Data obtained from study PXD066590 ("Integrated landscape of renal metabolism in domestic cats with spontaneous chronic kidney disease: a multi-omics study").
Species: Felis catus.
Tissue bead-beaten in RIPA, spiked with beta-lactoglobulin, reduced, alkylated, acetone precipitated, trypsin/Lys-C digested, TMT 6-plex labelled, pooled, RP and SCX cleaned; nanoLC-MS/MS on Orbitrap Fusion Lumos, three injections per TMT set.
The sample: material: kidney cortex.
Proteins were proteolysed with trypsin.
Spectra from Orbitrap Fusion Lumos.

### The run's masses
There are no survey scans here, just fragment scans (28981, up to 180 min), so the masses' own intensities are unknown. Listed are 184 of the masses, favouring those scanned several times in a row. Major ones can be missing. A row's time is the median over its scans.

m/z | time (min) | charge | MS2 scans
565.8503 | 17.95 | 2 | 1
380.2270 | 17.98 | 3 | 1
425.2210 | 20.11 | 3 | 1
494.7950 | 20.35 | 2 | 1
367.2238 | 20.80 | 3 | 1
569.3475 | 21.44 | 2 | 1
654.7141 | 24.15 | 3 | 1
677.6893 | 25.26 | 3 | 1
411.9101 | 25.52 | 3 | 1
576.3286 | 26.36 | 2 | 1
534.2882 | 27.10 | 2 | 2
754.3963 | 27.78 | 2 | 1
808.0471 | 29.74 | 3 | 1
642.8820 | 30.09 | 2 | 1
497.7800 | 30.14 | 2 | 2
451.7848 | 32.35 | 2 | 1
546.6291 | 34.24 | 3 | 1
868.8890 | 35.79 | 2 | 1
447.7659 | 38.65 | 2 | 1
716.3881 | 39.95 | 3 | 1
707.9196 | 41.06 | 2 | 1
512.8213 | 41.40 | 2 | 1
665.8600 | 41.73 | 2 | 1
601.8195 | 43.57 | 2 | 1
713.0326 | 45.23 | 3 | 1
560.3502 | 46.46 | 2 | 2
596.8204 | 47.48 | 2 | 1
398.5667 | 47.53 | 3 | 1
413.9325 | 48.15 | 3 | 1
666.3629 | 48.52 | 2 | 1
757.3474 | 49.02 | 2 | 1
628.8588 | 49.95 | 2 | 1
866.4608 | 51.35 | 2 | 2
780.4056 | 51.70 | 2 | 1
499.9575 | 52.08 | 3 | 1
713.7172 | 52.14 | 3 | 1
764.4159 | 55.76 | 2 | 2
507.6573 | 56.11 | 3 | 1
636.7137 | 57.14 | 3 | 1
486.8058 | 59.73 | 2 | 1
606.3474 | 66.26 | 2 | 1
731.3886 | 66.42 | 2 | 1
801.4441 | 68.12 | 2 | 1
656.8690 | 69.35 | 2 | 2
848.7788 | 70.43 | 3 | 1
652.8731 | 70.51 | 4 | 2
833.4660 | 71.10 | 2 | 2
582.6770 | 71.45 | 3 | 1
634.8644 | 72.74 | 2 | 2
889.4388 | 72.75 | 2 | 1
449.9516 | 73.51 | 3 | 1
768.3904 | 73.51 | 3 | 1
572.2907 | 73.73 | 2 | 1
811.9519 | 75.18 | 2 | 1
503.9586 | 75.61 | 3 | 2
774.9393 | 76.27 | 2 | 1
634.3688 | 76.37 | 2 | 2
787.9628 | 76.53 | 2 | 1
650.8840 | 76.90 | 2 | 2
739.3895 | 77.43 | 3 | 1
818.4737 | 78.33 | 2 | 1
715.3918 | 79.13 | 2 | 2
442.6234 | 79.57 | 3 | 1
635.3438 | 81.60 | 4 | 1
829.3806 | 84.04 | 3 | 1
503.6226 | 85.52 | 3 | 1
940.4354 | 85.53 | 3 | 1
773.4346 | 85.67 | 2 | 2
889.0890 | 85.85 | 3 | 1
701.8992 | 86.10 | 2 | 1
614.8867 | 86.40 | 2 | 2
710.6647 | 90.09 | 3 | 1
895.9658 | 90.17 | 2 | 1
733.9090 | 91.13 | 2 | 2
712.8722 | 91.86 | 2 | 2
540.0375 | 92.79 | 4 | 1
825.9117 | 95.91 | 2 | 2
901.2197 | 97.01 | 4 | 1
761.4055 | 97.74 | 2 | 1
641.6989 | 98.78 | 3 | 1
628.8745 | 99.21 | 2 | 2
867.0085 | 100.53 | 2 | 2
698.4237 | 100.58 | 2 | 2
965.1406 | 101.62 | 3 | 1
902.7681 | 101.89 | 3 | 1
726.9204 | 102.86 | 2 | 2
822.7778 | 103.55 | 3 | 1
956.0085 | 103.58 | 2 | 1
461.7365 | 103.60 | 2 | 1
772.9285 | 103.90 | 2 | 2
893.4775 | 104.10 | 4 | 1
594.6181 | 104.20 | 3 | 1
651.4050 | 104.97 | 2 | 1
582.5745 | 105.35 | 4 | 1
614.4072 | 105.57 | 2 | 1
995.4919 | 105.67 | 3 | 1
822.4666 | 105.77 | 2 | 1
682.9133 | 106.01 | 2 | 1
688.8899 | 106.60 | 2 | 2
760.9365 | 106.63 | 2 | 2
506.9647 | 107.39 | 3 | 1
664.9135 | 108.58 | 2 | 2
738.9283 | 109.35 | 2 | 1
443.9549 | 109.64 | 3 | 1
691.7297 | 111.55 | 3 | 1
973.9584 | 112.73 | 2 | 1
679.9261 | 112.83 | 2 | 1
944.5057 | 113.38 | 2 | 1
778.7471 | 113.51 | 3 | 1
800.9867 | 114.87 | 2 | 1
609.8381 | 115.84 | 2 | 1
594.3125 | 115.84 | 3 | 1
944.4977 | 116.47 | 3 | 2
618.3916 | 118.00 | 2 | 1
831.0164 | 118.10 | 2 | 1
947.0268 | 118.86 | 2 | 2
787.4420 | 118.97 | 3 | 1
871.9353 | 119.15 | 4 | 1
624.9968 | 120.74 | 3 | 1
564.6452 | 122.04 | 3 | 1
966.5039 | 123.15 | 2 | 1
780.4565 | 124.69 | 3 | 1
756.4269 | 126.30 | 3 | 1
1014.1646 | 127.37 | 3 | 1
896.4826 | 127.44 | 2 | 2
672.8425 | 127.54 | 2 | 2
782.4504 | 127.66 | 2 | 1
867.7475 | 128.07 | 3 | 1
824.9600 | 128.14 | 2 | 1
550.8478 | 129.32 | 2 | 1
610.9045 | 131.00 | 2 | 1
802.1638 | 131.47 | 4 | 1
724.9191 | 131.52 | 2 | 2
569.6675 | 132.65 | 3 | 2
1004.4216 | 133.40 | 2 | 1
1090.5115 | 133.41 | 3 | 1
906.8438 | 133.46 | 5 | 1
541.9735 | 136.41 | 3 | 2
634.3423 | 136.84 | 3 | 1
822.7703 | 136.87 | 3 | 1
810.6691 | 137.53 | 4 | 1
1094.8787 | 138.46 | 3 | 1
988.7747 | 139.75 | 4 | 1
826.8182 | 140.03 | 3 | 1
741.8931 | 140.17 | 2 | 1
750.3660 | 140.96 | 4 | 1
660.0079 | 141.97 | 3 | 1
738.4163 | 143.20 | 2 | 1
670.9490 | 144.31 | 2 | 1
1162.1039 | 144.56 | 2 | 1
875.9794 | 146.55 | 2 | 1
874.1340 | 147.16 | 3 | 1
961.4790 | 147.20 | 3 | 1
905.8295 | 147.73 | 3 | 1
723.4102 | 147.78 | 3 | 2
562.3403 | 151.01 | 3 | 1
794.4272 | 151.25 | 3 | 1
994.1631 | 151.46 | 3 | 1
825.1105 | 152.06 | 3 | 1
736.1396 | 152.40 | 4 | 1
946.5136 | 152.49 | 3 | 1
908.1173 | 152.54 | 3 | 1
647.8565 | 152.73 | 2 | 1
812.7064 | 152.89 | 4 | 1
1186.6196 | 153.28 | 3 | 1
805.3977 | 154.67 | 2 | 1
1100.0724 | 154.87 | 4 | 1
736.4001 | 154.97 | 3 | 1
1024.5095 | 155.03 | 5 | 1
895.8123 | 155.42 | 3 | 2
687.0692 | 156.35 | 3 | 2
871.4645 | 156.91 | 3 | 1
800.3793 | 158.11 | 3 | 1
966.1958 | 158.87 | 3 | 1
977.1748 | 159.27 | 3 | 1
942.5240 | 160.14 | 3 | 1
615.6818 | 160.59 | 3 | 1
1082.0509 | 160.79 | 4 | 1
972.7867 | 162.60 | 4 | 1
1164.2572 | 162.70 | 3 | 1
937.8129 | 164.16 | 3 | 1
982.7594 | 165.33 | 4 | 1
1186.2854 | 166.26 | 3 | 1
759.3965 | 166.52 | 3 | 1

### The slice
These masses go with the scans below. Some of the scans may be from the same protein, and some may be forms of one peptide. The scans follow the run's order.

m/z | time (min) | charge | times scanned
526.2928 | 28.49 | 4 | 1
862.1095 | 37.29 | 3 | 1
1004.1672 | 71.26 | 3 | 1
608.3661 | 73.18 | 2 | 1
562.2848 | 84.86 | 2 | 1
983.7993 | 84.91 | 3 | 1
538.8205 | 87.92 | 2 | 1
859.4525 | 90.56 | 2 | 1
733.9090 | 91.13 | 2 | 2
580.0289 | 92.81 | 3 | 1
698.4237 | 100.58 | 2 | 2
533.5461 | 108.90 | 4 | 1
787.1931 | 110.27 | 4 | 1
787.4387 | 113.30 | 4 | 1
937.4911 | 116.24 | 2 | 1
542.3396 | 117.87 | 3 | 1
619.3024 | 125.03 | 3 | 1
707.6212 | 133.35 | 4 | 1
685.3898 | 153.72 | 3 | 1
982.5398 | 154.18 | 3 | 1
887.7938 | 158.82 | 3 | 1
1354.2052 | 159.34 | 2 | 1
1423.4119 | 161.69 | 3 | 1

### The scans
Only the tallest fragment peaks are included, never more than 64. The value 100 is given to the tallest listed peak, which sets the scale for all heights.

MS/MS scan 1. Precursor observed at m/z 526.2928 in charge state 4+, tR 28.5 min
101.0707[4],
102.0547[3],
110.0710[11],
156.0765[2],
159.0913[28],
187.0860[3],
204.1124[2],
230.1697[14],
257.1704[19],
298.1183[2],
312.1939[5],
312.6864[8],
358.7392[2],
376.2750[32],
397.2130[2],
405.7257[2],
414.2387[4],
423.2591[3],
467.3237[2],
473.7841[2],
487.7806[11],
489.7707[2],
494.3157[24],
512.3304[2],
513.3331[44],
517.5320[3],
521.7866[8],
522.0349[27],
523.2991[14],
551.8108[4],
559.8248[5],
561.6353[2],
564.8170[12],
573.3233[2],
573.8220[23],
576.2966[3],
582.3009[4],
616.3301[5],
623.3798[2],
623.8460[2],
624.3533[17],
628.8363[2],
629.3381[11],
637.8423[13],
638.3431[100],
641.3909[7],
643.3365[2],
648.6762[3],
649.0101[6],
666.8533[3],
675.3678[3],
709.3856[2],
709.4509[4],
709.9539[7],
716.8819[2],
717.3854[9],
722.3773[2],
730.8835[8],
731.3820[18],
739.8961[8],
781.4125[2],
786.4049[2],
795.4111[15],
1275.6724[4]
Call: [TMT6plex]-K[TMT6plex]EEEATEWQHK[TMT6plex]
Estimated confidence: firm
Source protein: FERM domain-containing protein (RDX, A0ABI7XKC6)
Labelled peaks: 376.28 = y1, 513.33 = y2, 257.17 = y2++, 641.39 = y3, 414.24 = y4++, 358.74 = b2++, 423.26 = b3++, 487.78 = b4++, 523.30 = b5++, 573.82 = b6++, 1275.67 = b7, 638.34 = b7++, 731.38 = b8++, 795.41 = b9++, 576.30 = b10+++, 623.38 = y3-H2O, 312.69 = y3-NH3++, 405.73 = y4-NH3++, 564.82 = b6-H2O++, 629.34 = b7-H2O++, 722.38 = b8-H2O++, 786.40 = b9-H2O++, 521.79 = prec-H2O++++, 522.03 = prec-NH3++++, 101.07 = Imm-Q, 102.05 = Imm-E, 110.07 = Imm-H, 159.09 = Imm-W, 230.17 = whole tag

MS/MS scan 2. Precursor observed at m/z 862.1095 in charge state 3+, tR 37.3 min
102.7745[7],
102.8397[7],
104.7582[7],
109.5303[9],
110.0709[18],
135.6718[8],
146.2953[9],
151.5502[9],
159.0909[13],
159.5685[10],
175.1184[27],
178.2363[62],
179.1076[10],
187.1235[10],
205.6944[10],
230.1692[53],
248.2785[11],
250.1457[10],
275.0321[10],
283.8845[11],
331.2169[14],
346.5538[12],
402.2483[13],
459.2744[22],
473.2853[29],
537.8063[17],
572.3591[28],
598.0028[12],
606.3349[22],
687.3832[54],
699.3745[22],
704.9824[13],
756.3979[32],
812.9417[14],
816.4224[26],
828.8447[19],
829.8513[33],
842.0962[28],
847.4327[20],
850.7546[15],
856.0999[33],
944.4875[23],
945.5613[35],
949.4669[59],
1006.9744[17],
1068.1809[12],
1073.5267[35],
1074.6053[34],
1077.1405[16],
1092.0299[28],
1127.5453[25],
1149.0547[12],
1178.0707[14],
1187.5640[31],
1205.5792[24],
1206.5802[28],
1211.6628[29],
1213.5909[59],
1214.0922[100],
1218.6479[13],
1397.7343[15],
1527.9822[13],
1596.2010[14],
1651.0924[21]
Call: [TMT6plex]-TAGIDEQENWHEGK[TMT6plex]ENIR
Estimated confidence: firm
Source protein: Cytosol aminopeptidase (LAP3, A0ABI7ZFA4)
Labelled peaks: 175.12 = y1, 945.56 = y6, 473.29 = y6++, 1074.61 = y7, 537.81 = y7++, 1211.66 = y8, 606.33 = y8++, 1397.73 = y9, 699.37 = y9++, 756.40 = y10++, 949.47 = y13++, 1006.97 = y14++, 1127.55 = y17++, 331.22 = b1, 402.25 = b2, 459.27 = b3, 572.36 = b4, 687.38 = b5, 816.42 = b6, 944.49 = b7, 1073.53 = b8, 1187.56 = b9, 1092.03 = b15++, 1149.05 = b16++, 856.10 = prec-H2O+++, 110.07 = Imm-H, 159.09 = Imm-W, 230.17 = whole tag

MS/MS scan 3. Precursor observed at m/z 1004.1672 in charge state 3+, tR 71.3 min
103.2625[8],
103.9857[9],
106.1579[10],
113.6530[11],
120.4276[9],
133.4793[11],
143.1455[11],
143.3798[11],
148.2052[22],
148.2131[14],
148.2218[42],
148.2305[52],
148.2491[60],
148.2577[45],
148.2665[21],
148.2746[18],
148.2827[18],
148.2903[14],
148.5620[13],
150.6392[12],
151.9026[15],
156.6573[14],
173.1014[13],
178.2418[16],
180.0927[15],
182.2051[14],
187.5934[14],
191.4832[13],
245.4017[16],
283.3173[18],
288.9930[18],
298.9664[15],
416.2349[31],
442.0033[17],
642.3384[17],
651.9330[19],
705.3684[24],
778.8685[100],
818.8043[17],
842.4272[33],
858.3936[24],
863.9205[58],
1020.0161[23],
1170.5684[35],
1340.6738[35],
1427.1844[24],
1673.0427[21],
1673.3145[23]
Call: [TMT6plex]-ADSRPGGLPSGGC[Carbamidomethyl]DLGIAQEHMQAVTR with an M+1 precursor
Estimated confidence: good
Source protein: Vacuolar proton pump subunit B (ATP6V1B1, A0ABI7XNK7)
Labelled peaks: 705.37 = y6, 842.43 = y7, 1170.57 = y10, 642.34 = y11++, 1340.67 = y12, 416.23 = b2, 778.87 = b14++, 863.92 = b16++, 1020.02 = b19++

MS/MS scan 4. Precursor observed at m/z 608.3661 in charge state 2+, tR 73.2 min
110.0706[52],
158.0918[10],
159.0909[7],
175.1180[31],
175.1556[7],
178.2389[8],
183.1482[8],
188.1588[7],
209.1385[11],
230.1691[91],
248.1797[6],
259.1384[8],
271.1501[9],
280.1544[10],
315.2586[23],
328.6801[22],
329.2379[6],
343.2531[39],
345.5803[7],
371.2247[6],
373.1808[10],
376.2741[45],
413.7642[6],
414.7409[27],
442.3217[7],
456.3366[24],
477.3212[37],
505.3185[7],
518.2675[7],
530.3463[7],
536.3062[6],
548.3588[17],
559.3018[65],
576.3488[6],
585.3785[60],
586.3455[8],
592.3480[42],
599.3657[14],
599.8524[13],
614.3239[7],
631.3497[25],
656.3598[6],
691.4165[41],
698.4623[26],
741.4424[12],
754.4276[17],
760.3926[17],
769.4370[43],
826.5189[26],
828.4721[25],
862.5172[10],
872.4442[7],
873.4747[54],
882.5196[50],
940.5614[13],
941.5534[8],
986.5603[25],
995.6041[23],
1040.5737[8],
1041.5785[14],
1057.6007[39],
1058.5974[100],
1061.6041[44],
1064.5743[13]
Call: [TMT6plex]-LLELQNTR
Estimated confidence: firm
Source protein: threonine--tRNA ligase (TARS2, A0ABI7ZS21)
Labelled peaks: 175.12 = y1, 518.27 = y4, 631.35 = y5, 760.39 = y6, 873.47 = y7, 343.25 = b1, 456.34 = b2, 585.38 = b3, 698.46 = b4, 826.52 = b5, 940.56 = b6, 158.09 = y1-NH3, 259.14 = y2-NH3, 373.18 = y3-NH3, 614.32 = y5-NH3, 315.26 = a1, 599.85 = prec-NH3++, 230.17 = whole tag

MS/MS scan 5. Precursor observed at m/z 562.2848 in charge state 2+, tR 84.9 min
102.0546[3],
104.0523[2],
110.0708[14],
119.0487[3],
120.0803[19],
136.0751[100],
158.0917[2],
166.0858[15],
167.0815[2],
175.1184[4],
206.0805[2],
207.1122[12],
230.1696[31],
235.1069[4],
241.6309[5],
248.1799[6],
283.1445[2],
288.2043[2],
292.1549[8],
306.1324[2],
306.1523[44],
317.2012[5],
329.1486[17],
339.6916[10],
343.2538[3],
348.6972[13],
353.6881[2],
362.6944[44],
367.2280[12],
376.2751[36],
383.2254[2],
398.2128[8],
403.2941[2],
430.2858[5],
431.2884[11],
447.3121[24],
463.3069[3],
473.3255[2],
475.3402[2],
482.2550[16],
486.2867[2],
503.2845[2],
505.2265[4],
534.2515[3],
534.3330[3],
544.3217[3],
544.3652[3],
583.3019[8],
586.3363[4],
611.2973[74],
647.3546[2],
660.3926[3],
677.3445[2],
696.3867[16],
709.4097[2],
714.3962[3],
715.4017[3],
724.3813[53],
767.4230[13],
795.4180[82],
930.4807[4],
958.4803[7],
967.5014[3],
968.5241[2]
Call: [TMT6plex]-HDELAYF
Estimated confidence: firm
Source protein: Cystatin domain-containing protein (A0ABI7ZNN2)
Labelled peaks: 166.09 = y1, 329.15 = y2, 367.23 = b1, 482.26 = b2, 611.30 = b3, 724.38 = b4, 362.69 = b4++, 795.42 = b5, 398.21 = b5++, 958.48 = b6, 353.69 = b4-H2O++, 583.30 = a3, 696.39 = a4, 767.42 = a5, 930.48 = a6, 207.11 = internal AY-CO, 235.11 = internal AY, 102.05 = Imm-E, 110.07 = Imm-H, 120.08 = Imm-F, 136.08 = Imm-Y, 230.17 = whole tag

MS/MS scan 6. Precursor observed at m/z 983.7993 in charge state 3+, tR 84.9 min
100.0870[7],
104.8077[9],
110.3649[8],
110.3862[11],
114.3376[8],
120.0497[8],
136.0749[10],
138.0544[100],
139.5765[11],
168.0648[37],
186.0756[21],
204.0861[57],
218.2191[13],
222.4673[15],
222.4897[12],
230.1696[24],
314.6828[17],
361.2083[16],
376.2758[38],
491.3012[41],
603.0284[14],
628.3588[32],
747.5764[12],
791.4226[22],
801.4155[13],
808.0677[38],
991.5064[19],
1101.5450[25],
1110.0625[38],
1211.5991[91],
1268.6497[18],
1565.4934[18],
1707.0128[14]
Call: [TMT6plex]-MVN[Glycan:HexNAc2Hex2]YTGGIYAEYHDK[TMT6plex]
Estimated confidence: good
Source protein: cathepsin X (CTSZ, A0ABI7WAH0)
Labelled peaks: 376.28 = y1, 491.30 = y2, 628.36 = y3, 314.68 = y3++, 791.42 = y4, 991.51 = y6, 361.21 = b1, 1211.60 = b9-NH3, 138.05 = oxonium HexNAc fragment, 168.06 = oxonium HexNAc-2H2O, 186.08 = oxonium HexNAc-H2O, 204.09 = oxonium HexNAc, 808.07 = Y1+++, 1110.06 = Y0++, 136.07 = Imm-Y, 230.17 = whole tag

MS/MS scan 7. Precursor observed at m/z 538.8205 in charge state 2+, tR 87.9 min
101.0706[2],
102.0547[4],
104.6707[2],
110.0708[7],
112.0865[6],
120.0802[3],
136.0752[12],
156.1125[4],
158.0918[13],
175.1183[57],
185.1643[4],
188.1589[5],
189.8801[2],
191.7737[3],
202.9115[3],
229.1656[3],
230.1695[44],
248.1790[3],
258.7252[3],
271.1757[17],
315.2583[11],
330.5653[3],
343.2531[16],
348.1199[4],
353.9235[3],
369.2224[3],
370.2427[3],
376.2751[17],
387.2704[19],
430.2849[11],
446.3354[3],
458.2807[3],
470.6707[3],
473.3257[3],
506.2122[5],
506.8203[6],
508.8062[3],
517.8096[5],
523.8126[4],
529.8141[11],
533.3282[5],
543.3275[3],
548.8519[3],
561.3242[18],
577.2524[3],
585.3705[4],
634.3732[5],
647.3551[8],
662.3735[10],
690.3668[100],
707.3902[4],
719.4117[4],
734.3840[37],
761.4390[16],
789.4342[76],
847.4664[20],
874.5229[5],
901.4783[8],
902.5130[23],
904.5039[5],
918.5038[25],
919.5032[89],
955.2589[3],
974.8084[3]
Call: [TMT6plex]-LSMEVLR
Estimated confidence: firm
Source protein: Major facilitator superfamily (MFS) profile domain-containing protein (SLC22A6, A0ABI7Z012)
Labelled peaks: 175.12 = y1, 387.27 = y3, 647.36 = y5, 734.38 = y6, 343.25 = b1, 430.28 = b2, 561.32 = b3, 690.37 = b4, 789.43 = b5, 902.51 = b6, 158.09 = y1-NH3, 271.18 = y2-NH3, 370.24 = y3-NH3, 315.26 = a1, 533.33 = a3, 662.37 = a4, 761.44 = a5, 874.52 = a6, 529.81 = prec-H2O++, 348.12 = internal SME, 102.05 = Imm-E, 112.09 = Imm-R-NH3, 230.17 = whole tag

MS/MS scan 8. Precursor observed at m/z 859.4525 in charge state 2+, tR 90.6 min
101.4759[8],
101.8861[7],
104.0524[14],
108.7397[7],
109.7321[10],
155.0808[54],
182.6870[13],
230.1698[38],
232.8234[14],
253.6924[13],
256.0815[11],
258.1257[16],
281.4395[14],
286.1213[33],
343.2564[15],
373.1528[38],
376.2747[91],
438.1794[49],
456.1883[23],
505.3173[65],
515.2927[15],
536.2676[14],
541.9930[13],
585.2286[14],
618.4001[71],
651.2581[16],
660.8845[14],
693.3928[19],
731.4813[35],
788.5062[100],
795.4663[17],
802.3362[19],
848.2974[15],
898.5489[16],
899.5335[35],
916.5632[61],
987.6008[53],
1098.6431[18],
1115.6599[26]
Call: no confident match

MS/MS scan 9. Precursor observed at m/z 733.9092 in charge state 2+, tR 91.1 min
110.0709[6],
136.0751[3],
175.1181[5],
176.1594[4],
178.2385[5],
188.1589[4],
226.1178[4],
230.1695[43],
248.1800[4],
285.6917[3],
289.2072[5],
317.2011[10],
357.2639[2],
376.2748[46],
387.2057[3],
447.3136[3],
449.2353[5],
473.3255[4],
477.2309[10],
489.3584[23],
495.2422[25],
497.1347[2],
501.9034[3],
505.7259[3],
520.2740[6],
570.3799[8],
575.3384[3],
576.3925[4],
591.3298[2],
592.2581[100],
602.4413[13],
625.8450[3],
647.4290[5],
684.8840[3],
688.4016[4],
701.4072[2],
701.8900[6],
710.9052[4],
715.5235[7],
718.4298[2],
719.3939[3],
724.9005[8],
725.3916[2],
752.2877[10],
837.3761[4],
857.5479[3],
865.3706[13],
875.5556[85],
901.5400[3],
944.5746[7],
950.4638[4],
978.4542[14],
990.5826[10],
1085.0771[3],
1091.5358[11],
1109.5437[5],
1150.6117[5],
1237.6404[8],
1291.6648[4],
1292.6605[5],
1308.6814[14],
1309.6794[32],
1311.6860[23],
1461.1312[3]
Call: not identified

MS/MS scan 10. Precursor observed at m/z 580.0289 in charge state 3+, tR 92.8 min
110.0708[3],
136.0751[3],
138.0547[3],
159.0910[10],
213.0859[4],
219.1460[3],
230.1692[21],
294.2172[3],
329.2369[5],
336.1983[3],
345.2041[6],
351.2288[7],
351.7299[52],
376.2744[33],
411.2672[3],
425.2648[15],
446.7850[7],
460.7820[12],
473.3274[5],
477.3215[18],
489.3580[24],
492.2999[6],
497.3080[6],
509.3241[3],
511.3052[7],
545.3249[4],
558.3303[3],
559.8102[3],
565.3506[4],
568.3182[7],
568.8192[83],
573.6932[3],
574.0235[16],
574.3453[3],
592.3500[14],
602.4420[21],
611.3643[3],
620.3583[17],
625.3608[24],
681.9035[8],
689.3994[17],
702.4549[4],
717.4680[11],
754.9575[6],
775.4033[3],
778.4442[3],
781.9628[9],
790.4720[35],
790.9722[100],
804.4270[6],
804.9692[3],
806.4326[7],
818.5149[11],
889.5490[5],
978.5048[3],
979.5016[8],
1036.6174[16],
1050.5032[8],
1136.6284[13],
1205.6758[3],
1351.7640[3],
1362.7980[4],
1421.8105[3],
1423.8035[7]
Call: [TMT6plex]-K[TMT6plex]DFATDIIK[TMT6plex]
Estimated confidence: firm
Source protein: inorganic diphosphatase (PPA1, A0ABI7YW96)
Labelled peaks: 376.27 = y1, 489.36 = y2, 602.44 = y3, 717.47 = y4, 818.51 = y5, 889.55 = y6, 1036.62 = y7, 294.22 = b1++, 702.45 = b2, 351.73 = b2++, 425.26 = b3++, 460.78 = b4++, 511.31 = b5++, 1136.63 = b6, 568.82 = b6++, 625.36 = b7++, 1362.80 = b8, 681.90 = b8++, 559.81 = b6-H2O++, 574.02 = prec-H2O+++, 574.35 = prec-NH3+++, 230.17 = whole tag

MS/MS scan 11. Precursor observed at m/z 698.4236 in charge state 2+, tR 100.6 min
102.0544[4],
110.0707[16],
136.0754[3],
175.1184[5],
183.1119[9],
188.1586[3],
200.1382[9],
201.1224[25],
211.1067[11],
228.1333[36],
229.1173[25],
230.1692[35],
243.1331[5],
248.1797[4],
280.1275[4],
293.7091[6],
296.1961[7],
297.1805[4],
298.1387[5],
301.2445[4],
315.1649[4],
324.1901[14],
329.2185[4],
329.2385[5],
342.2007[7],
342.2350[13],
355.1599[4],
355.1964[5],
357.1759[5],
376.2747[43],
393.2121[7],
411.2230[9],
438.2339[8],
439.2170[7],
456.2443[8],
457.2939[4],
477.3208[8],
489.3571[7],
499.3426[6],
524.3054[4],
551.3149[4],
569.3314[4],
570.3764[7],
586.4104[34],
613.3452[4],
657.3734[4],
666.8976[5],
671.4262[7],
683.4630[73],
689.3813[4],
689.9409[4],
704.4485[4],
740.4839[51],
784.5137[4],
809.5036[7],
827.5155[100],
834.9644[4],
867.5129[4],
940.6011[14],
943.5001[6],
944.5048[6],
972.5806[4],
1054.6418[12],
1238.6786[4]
Call: EVLNISGPPLK[TMT6plex]
Estimated confidence: firm
Source protein: Cytosol aminopeptidase (LAP3, A0ABI7ZFA4)
Labelled peaks: 376.27 = y1, 489.36 = y2, 586.41 = y3, 683.46 = y4, 740.48 = y5, 827.52 = y6, 940.60 = y7, 1054.64 = y8, 229.12 = b2, 342.20 = b3, 456.24 = b4, 569.33 = b5, 809.50 = y6-H2O, 211.11 = b2-H2O, 324.19 = b3-H2O, 438.23 = b4-H2O, 439.22 = b4-NH3, 551.31 = b5-H2O, 102.05 = a1, 201.12 = a2, 200.14 = internal LN-CO, 228.13 = internal LN, 315.16 = internal NIS, 355.20 = internal ISGP, 230.17 = whole tag

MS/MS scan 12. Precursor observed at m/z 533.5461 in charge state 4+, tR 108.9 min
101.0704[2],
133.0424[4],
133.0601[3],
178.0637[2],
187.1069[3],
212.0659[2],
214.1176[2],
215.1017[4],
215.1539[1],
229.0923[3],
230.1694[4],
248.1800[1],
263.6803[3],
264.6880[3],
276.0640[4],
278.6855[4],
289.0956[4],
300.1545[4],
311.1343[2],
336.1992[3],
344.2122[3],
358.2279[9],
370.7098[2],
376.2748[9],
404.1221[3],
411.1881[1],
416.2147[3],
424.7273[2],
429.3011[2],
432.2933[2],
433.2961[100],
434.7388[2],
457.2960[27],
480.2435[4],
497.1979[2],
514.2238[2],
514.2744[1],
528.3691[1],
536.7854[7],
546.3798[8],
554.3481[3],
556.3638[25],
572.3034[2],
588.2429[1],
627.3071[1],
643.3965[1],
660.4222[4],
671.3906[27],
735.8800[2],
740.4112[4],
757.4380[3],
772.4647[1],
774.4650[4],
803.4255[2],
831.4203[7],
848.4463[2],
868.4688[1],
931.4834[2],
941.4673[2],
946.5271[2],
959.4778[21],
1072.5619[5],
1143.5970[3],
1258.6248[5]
Call: [TMT6plex]-QVVDC[Carbamidomethyl]QLADVNNIGK[TMT6plex]
Estimated confidence: firm
Source protein: Cytosol aminopeptidase (LAP3, A0ABI7ZFA4)
Labelled peaks: 376.27 = y1, 433.30 = y2, 546.38 = y3, 660.42 = y4, 774.47 = y5, 358.23 = b1, 457.30 = b2, 556.36 = b3, 671.39 = b4, 831.42 = b5, 959.48 = b6, 1072.56 = b7, 1143.60 = b8, 1258.62 = b9, 643.40 = y4-NH3, 757.44 = y5-NH3, 941.47 = b6-H2O, 429.30 = a2, 528.37 = a3, 803.43 = a5, 931.48 = a6, 187.11 = internal VD-CO, 214.12 = internal VN, 215.10 = internal VD, 229.09 = internal NN, 276.06 = internal DC[Carbamidomethyl], 289.10 = internal C[Carbamidomethyl]Q, 300.15 = internal LAD, 404.12 = internal DC[Carbamidomethyl]Q, 101.07 = Imm-Q, 133.04 = Imm-C(cam), 230.17 = whole tag

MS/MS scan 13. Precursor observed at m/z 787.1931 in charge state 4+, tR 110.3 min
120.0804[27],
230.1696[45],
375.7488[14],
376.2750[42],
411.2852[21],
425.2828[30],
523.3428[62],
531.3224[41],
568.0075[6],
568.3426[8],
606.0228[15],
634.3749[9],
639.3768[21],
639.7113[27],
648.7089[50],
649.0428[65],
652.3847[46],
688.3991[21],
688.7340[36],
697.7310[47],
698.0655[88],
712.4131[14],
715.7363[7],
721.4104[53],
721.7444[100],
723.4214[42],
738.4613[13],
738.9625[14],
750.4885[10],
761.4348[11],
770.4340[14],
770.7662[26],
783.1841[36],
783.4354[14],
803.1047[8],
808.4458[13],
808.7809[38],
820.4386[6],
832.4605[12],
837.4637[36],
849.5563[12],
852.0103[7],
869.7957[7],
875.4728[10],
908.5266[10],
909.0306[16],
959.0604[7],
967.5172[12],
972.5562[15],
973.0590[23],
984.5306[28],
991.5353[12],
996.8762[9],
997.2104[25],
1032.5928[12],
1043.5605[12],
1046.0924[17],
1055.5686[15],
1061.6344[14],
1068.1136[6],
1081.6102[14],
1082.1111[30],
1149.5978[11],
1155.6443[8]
Call: [TMT6plex]-YK[TMT6plex]VPDGK[TMT6plex]PENQFAFNAEFK[TMT6plex]
Estimated confidence: firm
Source protein: inorganic diphosphatase (PPA1, A0ABI7YW96)
Labelled peaks: 376.28 = y1, 523.34 = y2, 652.38 = y3, 723.42 = y4, 837.46 = y5, 984.53 = y6, 1055.57 = y7, 750.49 = b2, 375.75 = b2++, 849.56 = b3, 425.28 = b3++, 1061.63 = b5, 531.32 = b5++, 738.46 = b7++, 568.01 = b9+++, 908.53 = b10++, 606.02 = b10+++, 972.56 = b11++, 648.71 = b11+++, 1046.09 = b12++, 697.73 = b12+++, 1081.61 = b13++, 721.41 = b13+++, 770.43 = b14+++, 808.45 = b15+++, 634.37 = y3-H2O, 820.44 = y5-NH3, 120.08 = Imm-F, 230.17 = whole tag, 568.34 = b9+++ 13C, 649.04 = b11+++ 13C, 698.07 = b12+++ 13C, 721.74 = b13+++ 13C, 738.96 = b7++ 13C, 770.77 = b14+++ 13C, 909.03 = b10++ 13C, 973.06 = b11++ 13C, 1082.11 = b13++ 13C

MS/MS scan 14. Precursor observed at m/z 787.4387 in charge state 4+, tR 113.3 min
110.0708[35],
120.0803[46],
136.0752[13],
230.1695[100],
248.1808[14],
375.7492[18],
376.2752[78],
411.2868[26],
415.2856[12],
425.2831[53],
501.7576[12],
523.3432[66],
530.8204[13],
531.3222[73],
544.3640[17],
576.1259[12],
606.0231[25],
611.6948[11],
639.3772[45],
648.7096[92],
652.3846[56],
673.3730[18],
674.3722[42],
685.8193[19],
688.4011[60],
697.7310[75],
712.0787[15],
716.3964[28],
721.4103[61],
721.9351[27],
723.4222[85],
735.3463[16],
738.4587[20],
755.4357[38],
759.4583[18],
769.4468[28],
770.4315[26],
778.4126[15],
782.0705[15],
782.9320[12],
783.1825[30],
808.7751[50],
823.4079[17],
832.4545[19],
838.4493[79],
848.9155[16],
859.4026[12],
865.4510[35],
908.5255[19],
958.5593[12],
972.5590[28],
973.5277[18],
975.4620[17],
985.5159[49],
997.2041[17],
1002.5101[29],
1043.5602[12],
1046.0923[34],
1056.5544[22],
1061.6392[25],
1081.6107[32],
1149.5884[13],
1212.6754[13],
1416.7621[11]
Relative to scan 13, the neutral mass is about 0.98 Da heavier. Recurring here: scan 13's b12+++, b13++, b13+++, b14+++, y1, y2, y3 and y4. Moved by the same mass, divided by the ion's charge: that scan's b15+++ to 808.78, y5 to 838.45, y6 to 985.52, y7 to 1056.55.
Call: [TMT6plex]-YK[TMT6plex]VPDGK[TMT6plex]PENQFAFN[Deamidated]AEFK[TMT6plex]
Estimated confidence: firm
Source protein: inorganic diphosphatase (PPA1, A0ABI7YW96)
Labelled peaks: 376.28 = y1, 523.34 = y2, 652.38 = y3, 723.42 = y4, 838.45 = y5, 985.52 = y6, 1056.55 = y7, 1043.56 = y14++, 1149.59 = y16++, 375.75 = b2++, 425.28 = b3++, 1061.64 = b5, 531.32 = b5++, 738.46 = b7++, 908.53 = b10++, 606.02 = b10+++, 972.56 = b11++, 648.71 = b11+++, 1046.09 = b12++, 697.73 = b12+++, 1081.61 = b13++, 721.41 = b13+++, 770.43 = b14+++, 808.78 = b15+++, 832.45 = b16+++, 782.93 = prec-H2O++++, 783.18 = prec-NH3++++, 415.29 = internal GK[TMT6plex], 120.08 = Imm-F, 136.08 = Imm-Y, 230.17 = whole tag

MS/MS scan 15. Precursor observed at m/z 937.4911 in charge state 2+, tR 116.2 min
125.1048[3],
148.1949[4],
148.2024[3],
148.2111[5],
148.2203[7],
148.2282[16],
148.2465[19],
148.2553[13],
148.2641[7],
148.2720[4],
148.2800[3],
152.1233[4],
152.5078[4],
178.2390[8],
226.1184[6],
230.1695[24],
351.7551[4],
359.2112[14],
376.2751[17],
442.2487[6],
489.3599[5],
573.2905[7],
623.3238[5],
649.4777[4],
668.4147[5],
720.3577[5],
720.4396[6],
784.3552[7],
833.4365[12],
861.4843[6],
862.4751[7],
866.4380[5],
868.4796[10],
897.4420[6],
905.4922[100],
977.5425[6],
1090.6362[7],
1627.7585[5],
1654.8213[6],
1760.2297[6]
Call: [TMT6plex]-EM[Oxidation]MFLEQSGSLK[TMT6plex]
Estimated confidence: tentative
Close rivals: [TMT6plex]-EMM[Oxidation]FLEQSGSLK[TMT6plex] (tentative)
The site of the modification is ambiguous.
Source protein: L-gulonate 3-dehydrogenase (CRYL1, A0ABI7YSW0)
Labelled peaks, assuming the first: 376.28 = y1, 489.36 = y2, 720.44 = y5, 977.54 = y7, 1090.64 = y8, 359.21 = b1, 784.36 = b4, 897.44 = b5, 442.25 = b2-CH4SO, 573.29 = b3-CH4SO, 720.36 = b4-CH4SO, 833.44 = b5-CH4SO, 905.49 = prec-CH4SO++, 230.17 = whole tag

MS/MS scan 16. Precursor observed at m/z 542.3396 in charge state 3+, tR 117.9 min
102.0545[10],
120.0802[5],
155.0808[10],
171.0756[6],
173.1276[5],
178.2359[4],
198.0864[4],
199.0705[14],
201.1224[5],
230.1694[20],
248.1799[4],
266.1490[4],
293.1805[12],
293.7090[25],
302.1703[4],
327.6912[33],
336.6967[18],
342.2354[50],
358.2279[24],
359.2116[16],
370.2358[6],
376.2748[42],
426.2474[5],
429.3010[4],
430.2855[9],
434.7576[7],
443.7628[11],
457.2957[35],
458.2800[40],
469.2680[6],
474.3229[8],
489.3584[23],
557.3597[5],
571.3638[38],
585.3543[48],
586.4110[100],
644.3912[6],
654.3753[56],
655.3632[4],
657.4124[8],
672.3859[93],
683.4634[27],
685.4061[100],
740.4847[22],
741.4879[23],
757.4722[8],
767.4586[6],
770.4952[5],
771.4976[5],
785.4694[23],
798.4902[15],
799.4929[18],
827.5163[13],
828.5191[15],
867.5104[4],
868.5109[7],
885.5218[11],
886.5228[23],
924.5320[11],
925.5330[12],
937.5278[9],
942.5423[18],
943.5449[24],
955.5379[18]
Compared with scan 11, the neutral mass is about 229.16 Da heavier. Shared peaks include that scan's y1, y2, y3, y4, y5 and y6. Shifted by that mass: scan 11's b2 to 458.28, b3 to 571.36, b4 to 685.41, b5 to 798.49.
Call: [TMT6plex]-EVLNISGPPLK[TMT6plex]
Estimated confidence: firm
Source protein: Cytosol aminopeptidase (LAP3, A0ABI7ZFA4)
Labelled peaks: 376.27 = y1, 489.36 = y2, 586.41 = y3, 293.71 = y3++, 683.46 = y4, 342.24 = y4++, 740.48 = y5, 827.52 = y6, 359.21 = b1, 458.28 = b2, 571.36 = b3, 685.41 = b4, 798.49 = b5, 885.52 = b6, 942.54 = b7, 867.51 = b6-H2O, 924.53 = b7-H2O, 430.29 = a2, 657.41 = a4, 770.50 = a5, 155.08 = internal GP, 173.13 = internal IS-CO, 201.12 = internal IS, 102.05 = Imm-E, 230.17 = whole tag

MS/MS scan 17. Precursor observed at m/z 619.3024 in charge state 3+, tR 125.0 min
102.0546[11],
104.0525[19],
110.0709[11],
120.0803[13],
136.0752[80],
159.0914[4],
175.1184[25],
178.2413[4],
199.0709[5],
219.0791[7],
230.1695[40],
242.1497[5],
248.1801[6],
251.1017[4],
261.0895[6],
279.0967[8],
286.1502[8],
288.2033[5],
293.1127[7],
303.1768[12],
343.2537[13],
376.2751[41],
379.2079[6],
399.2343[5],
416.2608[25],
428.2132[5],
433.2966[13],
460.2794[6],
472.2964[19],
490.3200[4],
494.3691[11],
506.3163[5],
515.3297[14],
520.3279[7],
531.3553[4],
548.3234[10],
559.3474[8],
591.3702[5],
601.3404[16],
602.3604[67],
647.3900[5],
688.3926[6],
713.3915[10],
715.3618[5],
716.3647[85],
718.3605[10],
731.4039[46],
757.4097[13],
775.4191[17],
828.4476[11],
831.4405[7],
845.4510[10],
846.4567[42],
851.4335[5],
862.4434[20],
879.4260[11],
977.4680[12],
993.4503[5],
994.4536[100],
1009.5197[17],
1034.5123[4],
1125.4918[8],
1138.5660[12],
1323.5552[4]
Call: [TMT6plex]-LEEDYDMESVLQR
Estimated confidence: firm
Source protein: Serpin domain-containing protein (SERPINB9, A0ABI7XTT4)
Labelled peaks: 175.12 = y1, 303.18 = y2, 416.26 = y3, 515.33 = y4, 602.36 = y5, 731.40 = y6, 862.44 = y7, 977.47 = y8, 343.25 = b1, 472.30 = b2, 601.34 = b3, 716.36 = b4, 879.43 = b5, 994.45 = b6, 1125.49 = b7, 286.15 = y2-NH3, 399.23 = y3-NH3, 713.39 = y6-H2O, 1323.56 = b9-H2O, 851.43 = a5, 242.15 = internal LQ, 251.10 = internal DY-CO, 261.09 = internal ME, 279.10 = internal DY, 102.05 = Imm-E, 104.05 = Imm-M, 136.08 = Imm-Y, 230.17 = whole tag

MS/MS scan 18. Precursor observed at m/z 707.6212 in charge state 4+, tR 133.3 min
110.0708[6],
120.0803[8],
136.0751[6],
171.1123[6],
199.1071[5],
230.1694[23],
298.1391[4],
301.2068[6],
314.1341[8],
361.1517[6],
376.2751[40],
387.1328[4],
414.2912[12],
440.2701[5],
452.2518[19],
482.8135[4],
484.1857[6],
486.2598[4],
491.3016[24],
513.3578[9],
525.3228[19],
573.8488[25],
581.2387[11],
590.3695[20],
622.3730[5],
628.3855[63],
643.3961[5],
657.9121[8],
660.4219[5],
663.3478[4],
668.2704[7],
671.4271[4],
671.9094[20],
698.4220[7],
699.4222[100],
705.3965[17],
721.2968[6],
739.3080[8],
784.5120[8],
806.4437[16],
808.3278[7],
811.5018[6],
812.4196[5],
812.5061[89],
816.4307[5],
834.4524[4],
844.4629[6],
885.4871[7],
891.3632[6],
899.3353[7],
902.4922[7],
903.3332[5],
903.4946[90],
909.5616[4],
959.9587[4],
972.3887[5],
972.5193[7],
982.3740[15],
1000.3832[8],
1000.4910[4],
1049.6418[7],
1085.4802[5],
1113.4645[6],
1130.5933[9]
Call: [TMT6plex]-AIVDALPPPC[Carbamidomethyl]ESAC[Carbamidomethyl]TIPTDVDK[TMT6plex]
Estimated confidence: firm
Source protein: inorganic diphosphatase (PPA1, A0ABI7YW96)
Labelled peaks: 376.28 = y1, 491.30 = y2, 590.37 = y3, 705.40 = y4, 806.44 = y5, 903.49 = y6, 452.25 = y6++, 959.96 = y15++, 301.21 = b1, 414.29 = b2, 513.36 = b3, 628.39 = b4, 699.42 = b5, 812.51 = b6, 909.56 = b7, 885.49 = y6-H2O, 671.43 = a5, 784.51 = a6, 171.11 = internal PT-CO, 199.11 = internal PT, 314.13 = internal PTD, 387.13 = internal PC[Carbamidomethyl]E, 484.19 = internal PPC[Carbamidomethyl]E, 581.24 = internal PPPC[Carbamidomethyl]E, 668.27 = internal PPPC[Carbamidomethyl]ES, 230.17 = whole tag

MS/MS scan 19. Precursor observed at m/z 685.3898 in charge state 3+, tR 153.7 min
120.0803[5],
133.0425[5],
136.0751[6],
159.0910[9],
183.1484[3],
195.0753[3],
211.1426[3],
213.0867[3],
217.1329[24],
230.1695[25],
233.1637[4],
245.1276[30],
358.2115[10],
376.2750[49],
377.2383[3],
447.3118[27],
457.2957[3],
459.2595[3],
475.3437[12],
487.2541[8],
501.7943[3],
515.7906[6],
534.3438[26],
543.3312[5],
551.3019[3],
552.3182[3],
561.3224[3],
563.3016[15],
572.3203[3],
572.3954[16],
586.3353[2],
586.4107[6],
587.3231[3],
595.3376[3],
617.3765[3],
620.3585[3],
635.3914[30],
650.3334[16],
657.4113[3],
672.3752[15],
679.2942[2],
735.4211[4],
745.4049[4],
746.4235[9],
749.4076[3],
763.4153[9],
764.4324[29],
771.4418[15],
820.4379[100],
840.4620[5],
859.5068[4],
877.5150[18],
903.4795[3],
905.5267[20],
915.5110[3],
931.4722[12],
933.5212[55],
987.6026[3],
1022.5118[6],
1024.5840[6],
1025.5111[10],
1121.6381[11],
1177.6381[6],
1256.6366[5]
Call: [TMT6plex]-FADSLGIPFLETSAK[TMT6plex]
Estimated confidence: firm
Source protein: small monomeric GTPase (RAB1A, A0ABI7ZMN3)
Labelled peaks: 376.28 = y1, 447.31 = y2, 534.34 = y3, 635.39 = y4, 764.43 = y5, 877.52 = y6, 1024.58 = y7, 1121.64 = y8, 561.32 = y8++, 377.24 = b1, 563.30 = b3, 650.33 = b4, 763.42 = b5, 820.44 = b6, 933.52 = b7, 1177.64 = b9, 617.38 = y4-H2O, 859.51 = y6-H2O, 552.32 = y8-H2O++, 745.40 = b5-H2O, 915.51 = b7-H2O, 735.42 = a5, 905.53 = a7, 183.15 = internal IP-CO, 211.14 = internal IP, 217.13 = internal PF-CO, 245.13 = internal PF, 358.21 = internal IPF, 487.25 = internal PFLE, 120.08 = Imm-F, 230.17 = whole tag

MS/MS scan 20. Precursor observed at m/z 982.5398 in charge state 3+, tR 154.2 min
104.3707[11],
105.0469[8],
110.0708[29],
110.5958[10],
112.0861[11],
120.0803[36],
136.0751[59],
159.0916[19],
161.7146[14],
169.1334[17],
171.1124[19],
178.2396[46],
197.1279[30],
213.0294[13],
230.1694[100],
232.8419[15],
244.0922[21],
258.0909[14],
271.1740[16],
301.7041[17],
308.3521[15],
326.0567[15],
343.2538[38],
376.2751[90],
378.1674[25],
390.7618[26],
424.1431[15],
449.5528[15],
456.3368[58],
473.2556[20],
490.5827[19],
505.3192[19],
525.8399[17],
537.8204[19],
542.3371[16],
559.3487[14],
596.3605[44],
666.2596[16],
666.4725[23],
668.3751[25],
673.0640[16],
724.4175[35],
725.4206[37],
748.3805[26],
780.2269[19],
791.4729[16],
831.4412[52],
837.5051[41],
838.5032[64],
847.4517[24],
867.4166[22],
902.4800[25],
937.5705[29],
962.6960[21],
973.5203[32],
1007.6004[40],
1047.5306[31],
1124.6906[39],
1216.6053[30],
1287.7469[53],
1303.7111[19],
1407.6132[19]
Call: [TMT6plex]-IIPLGGGSTVYPVFVNEAAYYEK[TMT6plex]
Estimated confidence: firm
Source protein: Aspartoacylase (ASPA, A0ABI7ZW34)
Labelled peaks: 376.28 = y1, 505.32 = y2, 668.38 = y3, 831.44 = y4, 902.48 = y5, 973.52 = y6, 1216.61 = y8, 343.25 = b1, 456.34 = b2, 666.47 = b4, 1124.69 = b10, 1287.75 = b11, 1007.60 = b9-H2O, 120.08 = Imm-F, 136.08 = Imm-Y, 230.17 = whole tag

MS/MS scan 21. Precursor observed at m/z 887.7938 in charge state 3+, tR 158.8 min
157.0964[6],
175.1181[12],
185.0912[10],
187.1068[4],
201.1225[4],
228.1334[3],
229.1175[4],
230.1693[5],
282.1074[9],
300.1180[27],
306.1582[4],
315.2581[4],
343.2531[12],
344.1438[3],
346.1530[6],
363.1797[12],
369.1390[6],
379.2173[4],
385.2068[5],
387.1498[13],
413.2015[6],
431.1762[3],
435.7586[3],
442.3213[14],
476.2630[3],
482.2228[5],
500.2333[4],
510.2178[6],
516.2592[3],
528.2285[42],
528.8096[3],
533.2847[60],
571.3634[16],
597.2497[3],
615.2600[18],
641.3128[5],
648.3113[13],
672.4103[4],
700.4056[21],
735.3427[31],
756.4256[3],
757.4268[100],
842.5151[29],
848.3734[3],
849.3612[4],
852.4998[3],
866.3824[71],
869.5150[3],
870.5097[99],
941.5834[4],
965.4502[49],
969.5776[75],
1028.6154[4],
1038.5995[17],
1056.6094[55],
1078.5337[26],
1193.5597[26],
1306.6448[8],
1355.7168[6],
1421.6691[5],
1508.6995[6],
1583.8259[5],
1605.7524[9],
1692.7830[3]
Call: [TMT6plex]-LVEEGIVSPSDLDLVMSDGLGMR
Estimated confidence: firm
Source protein: L-gulonate 3-dehydrogenase (CRYL1, A0ABI7YSW0)
Labelled peaks: 175.12 = y1, 306.16 = y2, 363.18 = y3, 476.26 = y4, 533.28 = y5, 648.31 = y6, 735.34 = y7, 866.38 = y8, 965.45 = y9, 1078.53 = y10, 1193.56 = y11, 1306.64 = y12, 1421.67 = y13, 1508.70 = y14, 1605.75 = y15, 1692.78 = y16, 343.25 = b1, 442.32 = b2, 571.36 = b3, 700.41 = b4, 757.43 = b5, 870.51 = b6, 969.58 = b7, 1056.61 = b8, 1355.72 = b11, 1583.83 = b13, 346.15 = y3-NH3, 516.26 = y5-NH3, 848.37 = y8-H2O, 849.36 = y8-NH3, 852.50 = b6-H2O, 1038.60 = b8-H2O, 315.26 = a1, 672.41 = a4, 842.52 = a6, 941.58 = a7, 1028.62 = a8, 157.10 = internal SP-CO, 185.09 = internal SP, 187.11 = internal VS, 201.12 = internal VE-CO, 228.13 = internal GLG, 229.12 = internal VE, 282.11 = internal PSD-H2O, 300.12 = internal PSD, 344.14 = internal DLD, 387.15 = internal SPSD, 413.20 = internal PSDL, 431.18 = internal SDLD, 528.23 = internal PSDLD, 641.31 = internal PSDLDL, 230.17 = whole tag

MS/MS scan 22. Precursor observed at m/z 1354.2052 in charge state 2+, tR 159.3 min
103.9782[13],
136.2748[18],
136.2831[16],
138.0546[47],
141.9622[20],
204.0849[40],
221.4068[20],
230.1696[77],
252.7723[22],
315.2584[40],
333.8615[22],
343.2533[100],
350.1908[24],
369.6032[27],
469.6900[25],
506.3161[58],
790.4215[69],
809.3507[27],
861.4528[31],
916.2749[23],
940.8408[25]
Call: [TMT6plex]-IYPEEMIQTGISPIDVMNSIAR with an M+1 precursor
Estimated confidence: tentative
Source protein: Vacuolar proton pump subunit B (ATP6V1B1, A0ABI7XNK7), if the peptide is right
Labelled peaks: 790.42 = y7, 343.25 = b1, 506.32 = b2, 861.45 = b5, 315.26 = a1, 230.17 = whole tag

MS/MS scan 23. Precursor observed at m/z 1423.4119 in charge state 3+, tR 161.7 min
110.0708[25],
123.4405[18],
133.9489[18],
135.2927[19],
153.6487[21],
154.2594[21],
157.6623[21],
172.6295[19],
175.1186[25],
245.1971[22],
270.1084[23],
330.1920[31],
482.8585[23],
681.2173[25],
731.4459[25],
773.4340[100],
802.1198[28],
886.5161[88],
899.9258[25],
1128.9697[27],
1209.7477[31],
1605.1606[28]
Call: [TMT6plex]-GGSITQIPILTMPNDDITHPIPDLTGFITEGQIYVDR with an M+1 precursor
Estimated confidence: tentative
Source protein: Vacuolar proton pump subunit B (ATP6V1B1, A0ABI7XNK7), if the peptide is right
Labelled peaks: 175.12 = y1, 773.43 = b6, 886.52 = b7, 1209.75 = b10, 110.07 = Imm-H

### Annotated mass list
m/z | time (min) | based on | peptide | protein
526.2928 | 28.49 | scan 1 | [TMT6plex]-K[TMT6plex]EEEATEWQHK[TMT6plex] | RDX
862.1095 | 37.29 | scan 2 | [TMT6plex]-TAGIDEQENWHEGK[TMT6plex]ENIR | LAP3
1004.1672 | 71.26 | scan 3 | [TMT6plex]-ADSRPGGLPSGGC[Carbamidomethyl]DLGIAQEHMQAVTR with an M+1 precursor | ATP6V1B1
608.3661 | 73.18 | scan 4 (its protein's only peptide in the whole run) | [TMT6plex]-LLELQNTR | TARS2 (rests on one peptide)
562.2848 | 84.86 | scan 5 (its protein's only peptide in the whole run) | [TMT6plex]-HDELAYF | Cystatin domain-containing protein (A0ABI7ZNN2) (rests on one peptide)
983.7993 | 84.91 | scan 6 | [TMT6plex]-MVN[Glycan:HexNAc2Hex2]YTGGIYAEYHDK[TMT6plex] | CTSZ
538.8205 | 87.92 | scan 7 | [TMT6plex]-LSMEVLR | SLC22A6
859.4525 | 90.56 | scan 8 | not assigned | -
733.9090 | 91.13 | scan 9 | not assigned | -
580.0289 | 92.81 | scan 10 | [TMT6plex]-K[TMT6plex]DFATDIIK[TMT6plex] | PPA1
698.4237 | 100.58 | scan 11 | EVLNISGPPLK[TMT6plex] | LAP3
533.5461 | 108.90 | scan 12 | [TMT6plex]-QVVDC[Carbamidomethyl]QLADVNNIGK[TMT6plex] | LAP3
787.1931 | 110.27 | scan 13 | [TMT6plex]-YK[TMT6plex]VPDGK[TMT6plex]PENQFAFNAEFK[TMT6plex] | PPA1
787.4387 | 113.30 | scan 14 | [TMT6plex]-YK[TMT6plex]VPDGK[TMT6plex]PENQFAFN[Deamidated]AEFK[TMT6plex] | PPA1
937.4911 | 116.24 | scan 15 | [TMT6plex]-EM[Oxidation]MFLEQSGSLK[TMT6plex] (site uncertain) | CRYL1
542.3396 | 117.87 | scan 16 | [TMT6plex]-EVLNISGPPLK[TMT6plex] | LAP3
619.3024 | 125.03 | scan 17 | [TMT6plex]-LEEDYDMESVLQR | SERPINB9
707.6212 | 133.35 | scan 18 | [TMT6plex]-AIVDALPPPC[Carbamidomethyl]ESAC[Carbamidomethyl]TIPTDVDK[TMT6plex] | PPA1
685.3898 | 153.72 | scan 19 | [TMT6plex]-FADSLGIPFLETSAK[TMT6plex] | RAB1A
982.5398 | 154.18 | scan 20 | [TMT6plex]-IIPLGGGSTVYPVFVNEAAYYEK[TMT6plex] | ASPA
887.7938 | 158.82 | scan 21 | [TMT6plex]-LVEEGIVSPSDLDLVMSDGLGMR | CRYL1
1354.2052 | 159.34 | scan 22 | [TMT6plex]-IYPEEMIQTGISPIDVMNSIAR with an M+1 precursor (uncertain) | ATP6V1B1, if the peptide is right
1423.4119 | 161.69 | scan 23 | [TMT6plex]-GGSITQIPILTMPNDDITHPIPDLTGFITEGQIYVDR with an M+1 precursor (uncertain) | ATP6V1B1, if the peptide is right

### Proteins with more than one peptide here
- Scans 2, 11, 12 and 16: 3 peptides of Cytosol aminopeptidase (LAP3, A0ABI7ZFA4). These scans cover residues 69-79, 105-122 and 441-455 of its 519 residues.
- Scans 10, 13, 14 and 18: 3 peptides of inorganic diphosphatase (PPA1, A0ABI7YW96). These scans cover residues 193-211, 213-221 and 261-282 of its 289 residues.
- Scans 15 and 21: 2 peptides of L-gulonate 3-dehydrogenase (CRYL1, A0ABI7YSW0). These scans cover residues 52-63 and 209-231 of its 319 residues.